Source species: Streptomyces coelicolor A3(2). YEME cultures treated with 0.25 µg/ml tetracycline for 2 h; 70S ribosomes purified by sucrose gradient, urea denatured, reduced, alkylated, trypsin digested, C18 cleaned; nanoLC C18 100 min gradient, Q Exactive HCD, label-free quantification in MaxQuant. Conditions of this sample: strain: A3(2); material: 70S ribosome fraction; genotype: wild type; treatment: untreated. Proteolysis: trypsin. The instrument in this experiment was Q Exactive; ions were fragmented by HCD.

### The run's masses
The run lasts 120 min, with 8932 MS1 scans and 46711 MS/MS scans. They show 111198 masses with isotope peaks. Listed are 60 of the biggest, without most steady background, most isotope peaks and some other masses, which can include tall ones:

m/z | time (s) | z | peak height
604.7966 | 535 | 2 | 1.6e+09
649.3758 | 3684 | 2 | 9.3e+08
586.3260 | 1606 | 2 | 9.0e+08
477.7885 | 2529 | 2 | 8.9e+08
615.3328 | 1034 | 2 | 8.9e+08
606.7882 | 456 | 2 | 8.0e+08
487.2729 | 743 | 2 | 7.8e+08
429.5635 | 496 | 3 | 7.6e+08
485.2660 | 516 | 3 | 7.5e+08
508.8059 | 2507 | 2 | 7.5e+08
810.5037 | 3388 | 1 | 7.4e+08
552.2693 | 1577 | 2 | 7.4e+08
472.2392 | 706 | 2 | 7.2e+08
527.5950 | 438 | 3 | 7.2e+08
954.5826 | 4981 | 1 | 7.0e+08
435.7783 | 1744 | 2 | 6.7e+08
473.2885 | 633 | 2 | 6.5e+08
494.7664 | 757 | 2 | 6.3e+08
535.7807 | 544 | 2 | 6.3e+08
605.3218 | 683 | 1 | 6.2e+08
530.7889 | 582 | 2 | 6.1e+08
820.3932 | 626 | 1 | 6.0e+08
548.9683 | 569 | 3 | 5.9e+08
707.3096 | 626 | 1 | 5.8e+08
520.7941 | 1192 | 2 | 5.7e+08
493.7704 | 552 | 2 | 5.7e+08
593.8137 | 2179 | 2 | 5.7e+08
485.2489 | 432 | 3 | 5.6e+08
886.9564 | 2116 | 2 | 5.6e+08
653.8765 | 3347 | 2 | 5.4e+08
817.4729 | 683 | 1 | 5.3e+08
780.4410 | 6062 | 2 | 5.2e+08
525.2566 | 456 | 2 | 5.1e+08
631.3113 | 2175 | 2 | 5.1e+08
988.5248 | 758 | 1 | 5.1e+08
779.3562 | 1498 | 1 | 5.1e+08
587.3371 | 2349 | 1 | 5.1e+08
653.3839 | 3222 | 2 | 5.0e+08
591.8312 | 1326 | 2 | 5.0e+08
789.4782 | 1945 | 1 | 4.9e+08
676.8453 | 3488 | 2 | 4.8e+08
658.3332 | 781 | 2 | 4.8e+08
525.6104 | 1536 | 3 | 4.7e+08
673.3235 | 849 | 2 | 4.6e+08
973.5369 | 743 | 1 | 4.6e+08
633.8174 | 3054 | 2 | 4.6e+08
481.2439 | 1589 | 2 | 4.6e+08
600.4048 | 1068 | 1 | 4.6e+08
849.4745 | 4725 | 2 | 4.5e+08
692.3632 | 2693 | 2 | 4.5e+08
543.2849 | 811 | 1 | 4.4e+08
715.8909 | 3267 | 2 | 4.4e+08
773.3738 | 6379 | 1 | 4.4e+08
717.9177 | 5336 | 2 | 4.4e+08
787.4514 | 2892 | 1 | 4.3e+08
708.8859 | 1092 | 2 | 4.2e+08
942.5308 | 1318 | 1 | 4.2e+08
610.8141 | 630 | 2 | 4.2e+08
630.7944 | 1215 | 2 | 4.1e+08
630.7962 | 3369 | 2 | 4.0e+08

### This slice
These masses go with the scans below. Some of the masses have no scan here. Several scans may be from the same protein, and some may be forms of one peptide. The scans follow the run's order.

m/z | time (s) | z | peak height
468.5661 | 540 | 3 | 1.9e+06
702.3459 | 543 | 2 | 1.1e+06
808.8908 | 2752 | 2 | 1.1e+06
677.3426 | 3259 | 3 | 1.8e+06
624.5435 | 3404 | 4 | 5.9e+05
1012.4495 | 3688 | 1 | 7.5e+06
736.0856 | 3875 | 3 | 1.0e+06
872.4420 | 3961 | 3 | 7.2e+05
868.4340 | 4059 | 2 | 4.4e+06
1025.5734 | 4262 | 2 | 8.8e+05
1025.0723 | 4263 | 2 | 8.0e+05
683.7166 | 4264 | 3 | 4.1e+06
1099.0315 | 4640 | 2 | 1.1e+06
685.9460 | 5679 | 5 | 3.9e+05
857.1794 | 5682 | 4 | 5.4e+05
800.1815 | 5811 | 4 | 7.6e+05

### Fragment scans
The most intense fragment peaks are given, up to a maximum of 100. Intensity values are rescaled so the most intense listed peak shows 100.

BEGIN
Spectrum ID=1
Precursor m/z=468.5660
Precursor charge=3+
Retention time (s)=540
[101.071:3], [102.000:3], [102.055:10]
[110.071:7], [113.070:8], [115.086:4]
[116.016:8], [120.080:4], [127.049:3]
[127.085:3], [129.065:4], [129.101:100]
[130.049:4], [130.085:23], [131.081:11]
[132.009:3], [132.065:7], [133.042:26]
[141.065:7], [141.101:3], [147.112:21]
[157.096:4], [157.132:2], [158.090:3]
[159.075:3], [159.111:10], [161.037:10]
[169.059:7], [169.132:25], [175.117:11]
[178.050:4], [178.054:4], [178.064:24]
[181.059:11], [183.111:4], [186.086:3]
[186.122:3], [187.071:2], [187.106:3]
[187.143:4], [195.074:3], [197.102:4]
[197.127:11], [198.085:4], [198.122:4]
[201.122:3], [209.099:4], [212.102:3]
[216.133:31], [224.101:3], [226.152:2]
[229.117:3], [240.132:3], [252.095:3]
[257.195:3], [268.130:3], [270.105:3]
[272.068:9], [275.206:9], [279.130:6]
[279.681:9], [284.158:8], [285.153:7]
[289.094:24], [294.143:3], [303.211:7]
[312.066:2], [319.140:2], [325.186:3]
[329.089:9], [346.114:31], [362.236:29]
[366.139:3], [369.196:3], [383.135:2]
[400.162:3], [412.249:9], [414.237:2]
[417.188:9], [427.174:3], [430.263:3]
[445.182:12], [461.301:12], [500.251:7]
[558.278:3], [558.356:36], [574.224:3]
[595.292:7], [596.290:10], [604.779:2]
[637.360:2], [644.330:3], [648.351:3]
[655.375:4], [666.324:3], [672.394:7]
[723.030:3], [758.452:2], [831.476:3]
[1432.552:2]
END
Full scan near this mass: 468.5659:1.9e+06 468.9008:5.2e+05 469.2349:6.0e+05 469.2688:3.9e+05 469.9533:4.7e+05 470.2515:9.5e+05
Best hit: C[Carbamidomethyl]QGVEGTNPVSKK (prob. 0.99)
Protein: Membrane protein (SCO2616, Q8CJZ0)
What each peak is:
147.11 → y1
275.21 → y2
362.24 → y3
461.30 → y4
558.36 → y5
279.68 → y5++
672.39 → y6
289.09 → b2
346.11 → b3
445.18 → b4
574.22 → b5
129.10 → y1-H2O
130.09 → y1-NH3
257.20 → y2-H2O
655.38 → y6-NH3
272.07 → b2-NH3
329.09 → b3-NH3
427.17 → b4-H2O
133.04 → a1
417.19 → a4
284.16 → int PVS
285.15 → int QGV
412.25 → int PVSK
101.07 → Imm-Q
102.06 → Imm-E

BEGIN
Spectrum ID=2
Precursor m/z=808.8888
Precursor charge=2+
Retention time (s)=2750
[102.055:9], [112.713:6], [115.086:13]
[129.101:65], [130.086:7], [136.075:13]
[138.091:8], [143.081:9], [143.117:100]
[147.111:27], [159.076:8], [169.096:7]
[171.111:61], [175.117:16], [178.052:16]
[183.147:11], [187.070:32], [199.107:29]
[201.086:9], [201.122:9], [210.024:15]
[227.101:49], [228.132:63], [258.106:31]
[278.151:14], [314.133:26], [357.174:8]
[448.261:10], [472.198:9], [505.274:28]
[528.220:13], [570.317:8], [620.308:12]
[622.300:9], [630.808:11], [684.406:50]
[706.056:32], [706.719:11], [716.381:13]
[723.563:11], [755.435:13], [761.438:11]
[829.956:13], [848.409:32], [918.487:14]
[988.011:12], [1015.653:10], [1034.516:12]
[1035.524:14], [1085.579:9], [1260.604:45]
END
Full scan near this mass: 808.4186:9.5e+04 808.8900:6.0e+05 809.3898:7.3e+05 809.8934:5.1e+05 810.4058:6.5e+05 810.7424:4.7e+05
Best hit: AVGEPESVDIDGAVMK (prob. 0.99)
Protein: Membrane protein (SCO2616, Q8CJZ0)
What each peak is:
147.11 → y1
278.15 → y2
448.26 → y4
505.27 → y5
620.31 → y6
848.41 → y8
1034.52 → y10
1260.60 → y12
630.81 → y12++
171.11 → b2
228.13 → b3
357.17 → b4
129.10 → y1-H2O
130.09 → y1-NH3
622.30 → y12-NH3++
143.12 → a2
159.08 → int GE-CO
187.07 → int GE
199.11 → int EP-CO
227.10 → int EP
314.13 → int PES
102.06 → Imm-E
1035.52 → y10 isotope

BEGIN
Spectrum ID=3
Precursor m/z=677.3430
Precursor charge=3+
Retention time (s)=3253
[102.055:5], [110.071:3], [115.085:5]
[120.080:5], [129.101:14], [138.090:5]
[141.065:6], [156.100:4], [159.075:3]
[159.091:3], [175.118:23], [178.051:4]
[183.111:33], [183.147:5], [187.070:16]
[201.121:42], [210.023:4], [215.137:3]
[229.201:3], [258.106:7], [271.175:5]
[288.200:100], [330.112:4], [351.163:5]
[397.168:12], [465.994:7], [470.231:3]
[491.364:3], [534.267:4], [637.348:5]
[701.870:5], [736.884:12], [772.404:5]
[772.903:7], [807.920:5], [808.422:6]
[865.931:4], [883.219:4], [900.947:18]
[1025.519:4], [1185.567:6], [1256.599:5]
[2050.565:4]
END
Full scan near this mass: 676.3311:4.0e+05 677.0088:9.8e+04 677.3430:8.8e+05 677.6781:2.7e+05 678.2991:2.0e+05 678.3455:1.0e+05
Best hit: EVADAAAEEGRSLEVVDLR at M+1 (prob. 0.90)
Protein: Branched-chain alpha keto acid dehydrogenase E1 beta subunit (bkdB1, Q9XA61)
What each peak is:
175.12 → y1
288.20 → y2
736.88 → y13++
772.40 → y14++
807.92 → y15++
900.95 → y17++
271.18 → y2-NH3
397.17 → b4-H2O
102.06 → a1
201.12 → a2
159.08 → int AD-CO
187.07 → int AD
258.11 → int ADA
772.90 → y14++ isotope
808.42 → y15++ isotope

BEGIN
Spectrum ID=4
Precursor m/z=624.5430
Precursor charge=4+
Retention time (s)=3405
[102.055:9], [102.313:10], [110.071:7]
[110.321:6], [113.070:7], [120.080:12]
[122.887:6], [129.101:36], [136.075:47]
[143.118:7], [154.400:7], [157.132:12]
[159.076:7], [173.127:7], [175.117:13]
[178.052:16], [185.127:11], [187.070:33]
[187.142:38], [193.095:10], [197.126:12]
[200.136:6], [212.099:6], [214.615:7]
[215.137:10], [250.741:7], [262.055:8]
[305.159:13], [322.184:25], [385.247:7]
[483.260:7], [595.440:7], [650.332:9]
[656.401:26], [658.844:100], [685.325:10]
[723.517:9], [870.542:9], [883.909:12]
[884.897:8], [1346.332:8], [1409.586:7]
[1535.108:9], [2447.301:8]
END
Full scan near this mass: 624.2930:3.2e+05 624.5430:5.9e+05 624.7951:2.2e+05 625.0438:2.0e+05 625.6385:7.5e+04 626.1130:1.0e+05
Best hit: IADGEELGYDDPALRGHSFEFR at M+1 (prob. 0.90)
Protein: biotin carboxylase (accA2, Q9EWV4)
What each peak is:
175.12 → y1
322.18 → y2
685.33 → y5
658.84 → y11++
883.91 → y15++
185.13 → b2
305.16 → y2-NH3
650.33 → y11-NH3++
157.13 → a2
159.08 → int AD-CO
187.07 → int AD
102.06 → Imm-E
110.07 → Imm-H
120.08 → Imm-F
136.08 → Imm-Y

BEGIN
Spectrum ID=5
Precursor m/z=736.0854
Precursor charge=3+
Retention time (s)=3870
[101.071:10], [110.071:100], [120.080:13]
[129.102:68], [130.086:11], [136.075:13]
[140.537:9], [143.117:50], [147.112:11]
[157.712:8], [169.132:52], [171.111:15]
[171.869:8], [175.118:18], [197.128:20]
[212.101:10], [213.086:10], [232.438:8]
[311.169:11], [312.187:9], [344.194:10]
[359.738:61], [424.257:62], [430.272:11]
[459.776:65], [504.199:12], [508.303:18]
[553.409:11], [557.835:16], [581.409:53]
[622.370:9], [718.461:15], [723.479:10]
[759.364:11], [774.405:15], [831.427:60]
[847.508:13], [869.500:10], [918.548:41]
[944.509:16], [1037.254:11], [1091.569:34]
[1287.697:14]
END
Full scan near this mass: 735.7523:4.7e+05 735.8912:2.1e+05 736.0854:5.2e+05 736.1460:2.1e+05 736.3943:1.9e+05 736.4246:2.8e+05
Best hit: RLIVVHEAPVFLGSGAEIAAR at M+1 (prob. 0.99)
Protein: Branched-chain alpha keto acid dehydrogenase E1 beta subunit (bkdB1, Q9XA61)
What each peak is:
175.12 → y1
430.27 → y4
344.19 → y7++
774.41 → y8
831.43 → y9
944.51 → y10
1091.57 → y11
1287.70 → y13
581.41 → b5
718.46 → b6
359.74 → b6++
847.51 → b7
424.26 → b7++
918.55 → b8
459.78 → b8++
508.30 → b9++
557.84 → b10++
622.37 → b11-H2O++
143.12 → int LG-CO
169.13 → int PV-CO
171.11 → int LG
197.13 → int PV
110.07 → Imm-H
120.08 → Imm-F

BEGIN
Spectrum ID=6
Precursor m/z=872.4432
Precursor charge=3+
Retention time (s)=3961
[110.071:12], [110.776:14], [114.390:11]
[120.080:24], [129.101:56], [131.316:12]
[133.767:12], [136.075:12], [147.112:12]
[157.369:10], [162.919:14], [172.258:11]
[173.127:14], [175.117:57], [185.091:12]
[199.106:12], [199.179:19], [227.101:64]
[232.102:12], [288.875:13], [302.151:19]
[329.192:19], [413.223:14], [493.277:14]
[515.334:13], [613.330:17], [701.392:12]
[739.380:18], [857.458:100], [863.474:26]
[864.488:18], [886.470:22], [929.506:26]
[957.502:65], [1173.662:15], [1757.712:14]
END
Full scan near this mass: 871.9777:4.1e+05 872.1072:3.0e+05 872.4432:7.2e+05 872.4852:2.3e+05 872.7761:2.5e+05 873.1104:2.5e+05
Best hit: TVVRDPAFAPELTGSTDPFTVHTR at M+1 (prob. 0.90)
Protein: biotin carboxylase (accA2, Q9EWV4)
What each peak is:
175.12 → y1
413.22 → y3
613.33 → y5
857.46 → y7
886.47 → b8
957.50 → b9
173.13 → a2
929.51 → a9
110.07 → Imm-H
120.08 → Imm-F

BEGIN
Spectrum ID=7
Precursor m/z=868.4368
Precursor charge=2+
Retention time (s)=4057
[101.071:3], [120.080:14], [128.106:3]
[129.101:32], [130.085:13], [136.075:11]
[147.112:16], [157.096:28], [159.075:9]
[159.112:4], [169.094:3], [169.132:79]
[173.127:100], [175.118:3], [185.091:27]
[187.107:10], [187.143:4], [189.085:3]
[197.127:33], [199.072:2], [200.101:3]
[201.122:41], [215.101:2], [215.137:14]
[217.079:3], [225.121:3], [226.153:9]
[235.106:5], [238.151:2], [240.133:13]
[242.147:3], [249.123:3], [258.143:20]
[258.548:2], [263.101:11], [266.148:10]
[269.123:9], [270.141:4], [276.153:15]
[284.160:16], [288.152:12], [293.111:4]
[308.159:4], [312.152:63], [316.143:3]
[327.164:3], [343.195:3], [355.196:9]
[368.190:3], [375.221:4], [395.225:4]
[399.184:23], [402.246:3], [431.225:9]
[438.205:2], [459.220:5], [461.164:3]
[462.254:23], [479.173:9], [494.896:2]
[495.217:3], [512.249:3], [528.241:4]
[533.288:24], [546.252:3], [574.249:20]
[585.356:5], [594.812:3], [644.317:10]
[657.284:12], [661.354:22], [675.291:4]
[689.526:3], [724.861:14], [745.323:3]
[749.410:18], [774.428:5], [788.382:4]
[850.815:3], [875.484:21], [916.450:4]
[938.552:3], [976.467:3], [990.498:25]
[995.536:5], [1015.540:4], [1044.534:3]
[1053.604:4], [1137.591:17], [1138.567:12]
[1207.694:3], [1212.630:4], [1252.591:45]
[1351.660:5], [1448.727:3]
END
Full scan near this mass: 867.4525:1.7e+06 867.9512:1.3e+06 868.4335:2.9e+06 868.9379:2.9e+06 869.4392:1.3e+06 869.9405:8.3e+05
Best hit: SISPVDFDTIQASVEK (prob. 0.99)
Protein: Branched-chain alpha keto acid dehydrogenase E1 beta subunit (bkdB1, Q9XA61)
What each peak is:
147.11 → y1
276.15 → y2
375.22 → y3
462.25 → y4
533.29 → y5
661.35 → y6
774.43 → y7
875.48 → y8
990.50 → y9
1252.59 → y11
1351.66 → y12
1448.73 → y13
724.86 → y13++
201.12 → b2
288.15 → b3
129.10 → y1-H2O
130.09 → y1-NH3
258.14 → y2-H2O
644.32 → y6-NH3
270.14 → b3-H2O
173.13 → a2
157.10 → int SP-CO
159.08 → int AS
159.11 → int SV-CO
169.09 → int SV-H2O
169.13 → int PV-CO
185.09 → int SP
187.11 → int SV
187.14 → int TI-CO
189.09 → int DT-CO
197.13 → int PV
199.07 → int DT-H2O
200.10 → int QA
215.10 → int VD
215.14 → int TI
217.08 → int DT
235.11 → int DF-CO
242.15 → int IQ
263.10 → int DF
266.15 → int SPV-H2O
284.16 → int SPV
312.15 → int PVD
343.20 → int TIQ
399.18 → int SPVD
459.22 → int PVDF
479.17 → int DFDT
574.25 → int PVDFD
675.29 → int PVDFDT
101.07 → Imm-Q
120.08 → Imm-F

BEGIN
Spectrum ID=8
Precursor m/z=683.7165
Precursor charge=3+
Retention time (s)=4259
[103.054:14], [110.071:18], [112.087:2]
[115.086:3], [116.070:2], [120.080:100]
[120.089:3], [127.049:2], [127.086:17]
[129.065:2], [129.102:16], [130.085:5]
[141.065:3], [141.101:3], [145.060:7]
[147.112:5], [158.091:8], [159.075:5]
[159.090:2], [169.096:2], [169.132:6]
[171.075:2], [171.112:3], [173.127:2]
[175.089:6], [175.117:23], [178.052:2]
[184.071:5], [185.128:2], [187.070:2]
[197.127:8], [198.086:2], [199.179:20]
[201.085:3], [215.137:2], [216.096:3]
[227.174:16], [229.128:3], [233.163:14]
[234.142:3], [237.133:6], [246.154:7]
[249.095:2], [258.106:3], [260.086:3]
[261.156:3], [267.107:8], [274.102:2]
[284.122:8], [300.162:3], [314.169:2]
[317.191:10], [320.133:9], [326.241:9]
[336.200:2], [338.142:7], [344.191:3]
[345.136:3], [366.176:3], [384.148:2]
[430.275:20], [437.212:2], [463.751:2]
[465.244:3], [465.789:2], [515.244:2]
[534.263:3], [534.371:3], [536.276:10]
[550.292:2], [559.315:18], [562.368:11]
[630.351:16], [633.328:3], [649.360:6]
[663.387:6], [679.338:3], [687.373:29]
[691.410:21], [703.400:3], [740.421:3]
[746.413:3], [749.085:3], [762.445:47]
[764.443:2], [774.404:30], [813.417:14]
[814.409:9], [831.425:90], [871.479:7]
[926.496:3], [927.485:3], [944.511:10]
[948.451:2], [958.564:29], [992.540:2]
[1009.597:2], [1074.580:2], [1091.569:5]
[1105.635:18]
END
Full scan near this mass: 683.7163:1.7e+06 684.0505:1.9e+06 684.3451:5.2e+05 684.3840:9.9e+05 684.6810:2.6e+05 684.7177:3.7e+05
Best hit: LIVVHEAPVFLGSGAEIAAR (prob. 0.99)
Protein: Branched-chain alpha keto acid dehydrogenase E1 beta subunit (bkdB1, Q9XA61)
What each peak is:
175.12 → y1
246.15 → y2
317.19 → y3
430.28 → y4
559.32 → y5
630.35 → y6
687.37 → y7
344.19 → y7++
774.40 → y8
831.43 → y9
944.51 → y10
1091.57 → y11
227.17 → b2
326.24 → b3
562.37 → b5
691.41 → b6
762.45 → b7
958.56 → b9
1105.64 → b10
158.09 → y1-NH3
229.13 → y2-NH3
300.16 → y3-NH3
813.42 → y9-H2O
926.50 → y10-H2O
927.49 → y10-NH3
463.75 → y10-H2O++
199.18 → a2
534.37 → a5
127.05 → int GS-H2O
129.07 → int GA
141.10 → int AP-CO
145.06 → int GS
169.10 → int AP
169.13 → int PV-CO
171.11 → int LG
185.13 → int IA
197.13 → int PV
198.09 → int SGA-H2O
201.09 → int EA
216.10 → int SGA
233.16 → int FL-CO
237.13 → int VH
249.10 → int HE-H2O
258.11 → int GAE
261.16 → int FL
267.11 → int HE
314.17 → int AEI
320.13 → int HEA-H2O
336.20 → int VVH
338.14 → int HEA
345.14 → int SGAE
366.18 → int VHE
437.21 → int VHEA
465.24 → int VVHE
110.07 → Imm-H
112.09 → Imm-R-NH3
120.08 → Imm-F

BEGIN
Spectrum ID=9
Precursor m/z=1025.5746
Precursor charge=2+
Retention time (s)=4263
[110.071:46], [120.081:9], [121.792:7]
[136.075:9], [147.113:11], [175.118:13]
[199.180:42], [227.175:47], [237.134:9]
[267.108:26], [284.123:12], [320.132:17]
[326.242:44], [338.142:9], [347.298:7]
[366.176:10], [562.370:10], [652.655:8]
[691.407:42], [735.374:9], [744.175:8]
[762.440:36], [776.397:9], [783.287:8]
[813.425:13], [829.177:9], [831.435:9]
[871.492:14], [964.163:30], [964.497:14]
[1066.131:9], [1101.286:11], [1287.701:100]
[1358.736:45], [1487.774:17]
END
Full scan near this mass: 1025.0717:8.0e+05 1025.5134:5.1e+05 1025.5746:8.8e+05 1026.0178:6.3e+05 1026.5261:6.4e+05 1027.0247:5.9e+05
Best hit: LIVVHEAPVFLGSGAEIAAR at M+1 (prob. 0.90)
Protein: Branched-chain alpha keto acid dehydrogenase E1 beta subunit (bkdB1, Q9XA61)
What each peak is:
175.12 → y1
831.44 → y9
1287.70 → y13
1358.74 → y14
1487.77 → y15
227.18 → b2
326.24 → b3
562.37 → b5
691.41 → b6
762.44 → b7
813.43 → y9-H2O
199.18 → a2
237.13 → int VH
267.11 → int HE
320.13 → int HEA-H2O
338.14 → int HEA
366.18 → int VHE
110.07 → Imm-H
120.08 → Imm-F

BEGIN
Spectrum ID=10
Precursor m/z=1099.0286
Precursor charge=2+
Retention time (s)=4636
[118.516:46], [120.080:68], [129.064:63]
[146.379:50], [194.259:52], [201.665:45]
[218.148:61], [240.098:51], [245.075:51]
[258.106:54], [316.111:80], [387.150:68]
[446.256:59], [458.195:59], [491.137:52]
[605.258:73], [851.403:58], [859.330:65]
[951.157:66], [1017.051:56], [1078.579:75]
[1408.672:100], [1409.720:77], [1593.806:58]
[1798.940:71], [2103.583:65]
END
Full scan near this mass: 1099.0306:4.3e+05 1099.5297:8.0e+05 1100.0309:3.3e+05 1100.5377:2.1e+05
Best hit: AADEAFALGGDTPATSYLDIAK (prob. 0.90)
Protein: biotin carboxylase (accA2, Q9EWV4)
What each peak is:
218.15 → y2
446.26 → y4
1078.58 → y10
1408.67 → y14
258.11 → b3
387.15 → b4
458.20 → b5
605.26 → b6
240.10 → b3-H2O
245.08 → int DE
316.11 → int ADE
120.08 → Imm-F

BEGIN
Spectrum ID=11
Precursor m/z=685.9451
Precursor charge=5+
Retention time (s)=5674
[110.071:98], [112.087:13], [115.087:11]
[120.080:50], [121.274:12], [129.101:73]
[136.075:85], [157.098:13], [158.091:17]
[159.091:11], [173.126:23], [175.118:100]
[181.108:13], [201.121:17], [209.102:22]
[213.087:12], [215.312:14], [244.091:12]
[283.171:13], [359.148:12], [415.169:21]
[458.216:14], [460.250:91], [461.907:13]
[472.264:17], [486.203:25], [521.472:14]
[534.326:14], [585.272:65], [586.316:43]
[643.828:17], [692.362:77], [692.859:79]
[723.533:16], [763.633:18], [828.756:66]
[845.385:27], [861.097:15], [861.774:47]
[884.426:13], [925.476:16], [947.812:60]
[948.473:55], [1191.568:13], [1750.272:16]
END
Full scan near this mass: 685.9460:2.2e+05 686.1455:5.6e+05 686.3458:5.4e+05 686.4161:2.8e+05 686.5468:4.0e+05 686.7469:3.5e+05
Best hit: VGGYHAPYPPARLEEEYLPDLDRVLDAVDR (prob. 0.90)
Protein: Branched-chain alpha keto acid dehydrogenase E1 beta subunit (bkdB1, Q9XA61)
What each peak is:
175.12 → y1
460.25 → y4
472.26 → y8++
586.32 → y10++
643.83 → y11++
692.36 → y12++
461.91 → y12+++
828.76 → y21+++
861.10 → y22+++
947.81 → y24+++
157.10 → b2
585.27 → b6
845.39 → b8
158.09 → y1-NH3
129.10 → a2
181.11 → int HA-CO
209.10 → int HA
415.17 → int GGYH
110.07 → Imm-H
112.09 → Imm-R-NH3
136.08 → Imm-Y
692.86 → y12++ isotope

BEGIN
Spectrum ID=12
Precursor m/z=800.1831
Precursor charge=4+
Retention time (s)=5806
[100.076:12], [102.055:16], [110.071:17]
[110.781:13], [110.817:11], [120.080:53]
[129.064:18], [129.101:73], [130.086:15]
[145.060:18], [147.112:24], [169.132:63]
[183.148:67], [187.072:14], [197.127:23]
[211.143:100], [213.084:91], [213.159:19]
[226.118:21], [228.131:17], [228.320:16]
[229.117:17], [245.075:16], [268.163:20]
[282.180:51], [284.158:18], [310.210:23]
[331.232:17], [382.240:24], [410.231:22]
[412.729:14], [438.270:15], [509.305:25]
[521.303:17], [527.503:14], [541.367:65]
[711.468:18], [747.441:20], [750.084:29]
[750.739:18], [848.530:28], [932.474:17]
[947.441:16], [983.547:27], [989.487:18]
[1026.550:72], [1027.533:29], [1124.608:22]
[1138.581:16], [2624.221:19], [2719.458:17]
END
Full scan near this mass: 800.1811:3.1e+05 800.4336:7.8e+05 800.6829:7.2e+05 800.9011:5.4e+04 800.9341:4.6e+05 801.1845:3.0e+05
Best hit: AGAPLVAGTPDPVSGADEVVAFAKEHGLPIAIK (prob. 0.90)
Protein: biotin carboxylase (accA2, Q9EWV4)
What each peak is:
147.11 → y1
331.23 → y3
541.37 → y5
711.47 → y7
848.53 → y8
747.44 → y14++
1026.55 → y20++
1124.61 → y22++
750.08 → y22+++
129.06 → b2
410.23 → b5
509.31 → b6
129.10 → y1-H2O
130.09 → y1-NH3
932.47 → b11-H2O
382.24 → a5
226.12 → int GAP
228.13 → int VAG
268.16 → int GLP
282.18 → int APL
284.16 → int PVS
310.21 → int PLV
438.27 → int PLVAG
102.06 → Imm-E
110.07 → Imm-H
120.08 → Imm-F

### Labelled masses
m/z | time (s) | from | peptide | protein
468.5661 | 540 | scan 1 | C[Carbamidomethyl]QGVEGTNPVSKK | Membrane protein (Q8CJZ0)
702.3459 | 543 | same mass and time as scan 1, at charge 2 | C[Carbamidomethyl]QGVEGTNPVSKK | Membrane protein (Q8CJZ0)
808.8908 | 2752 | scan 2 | AVGEPESVDIDGAVMK | Membrane protein (Q8CJZ0)
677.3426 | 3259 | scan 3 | EVADAAAEEGRSLEVVDLR at M+1 | bkdB1
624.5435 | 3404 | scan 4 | IADGEELGYDDPALRGHSFEFR at M+1 | accA2
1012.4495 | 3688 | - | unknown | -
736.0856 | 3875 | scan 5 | RLIVVHEAPVFLGSGAEIAAR at M+1 | bkdB1
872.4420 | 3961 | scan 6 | TVVRDPAFAPELTGSTDPFTVHTR at M+1 | accA2
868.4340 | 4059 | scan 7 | SISPVDFDTIQASVEK | bkdB1
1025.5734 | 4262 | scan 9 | LIVVHEAPVFLGSGAEIAAR at M+1 | bkdB1
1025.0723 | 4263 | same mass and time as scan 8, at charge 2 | LIVVHEAPVFLGSGAEIAAR | bkdB1
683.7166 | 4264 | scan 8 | LIVVHEAPVFLGSGAEIAAR | bkdB1
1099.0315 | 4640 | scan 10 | AADEAFALGGDTPATSYLDIAK | accA2
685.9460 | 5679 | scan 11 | VGGYHAPYPPARLEEEYLPDLDRVLDAVDR | bkdB1
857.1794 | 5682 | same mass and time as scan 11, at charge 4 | VGGYHAPYPPARLEEEYLPDLDRVLDAVDR | bkdB1
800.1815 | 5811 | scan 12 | AGAPLVAGTPDPVSGADEVVAFAKEHGLPIAIK | accA2

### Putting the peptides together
- Scans 1 and 2: 2 peptides of Membrane protein (SCO2616, Q8CJZ0). These scans cover residues 260-288 of its 335 residues.
- Scans 3, 5, 7, 8, 9 and 11: 5 peptides of Branched-chain alpha keto acid dehydrogenase E1 beta subunit (bkdB1, Q9XA61). These scans cover residues 220-254, 257-277 and 293-322 of its 326 residues.
- Scans 4, 6, 10 and 12: 4 peptides of biotin carboxylase (accA2, Q9EWV4). These scans cover residues 43-64, 125-157, 314-335 and 421-444 of its 590 residues.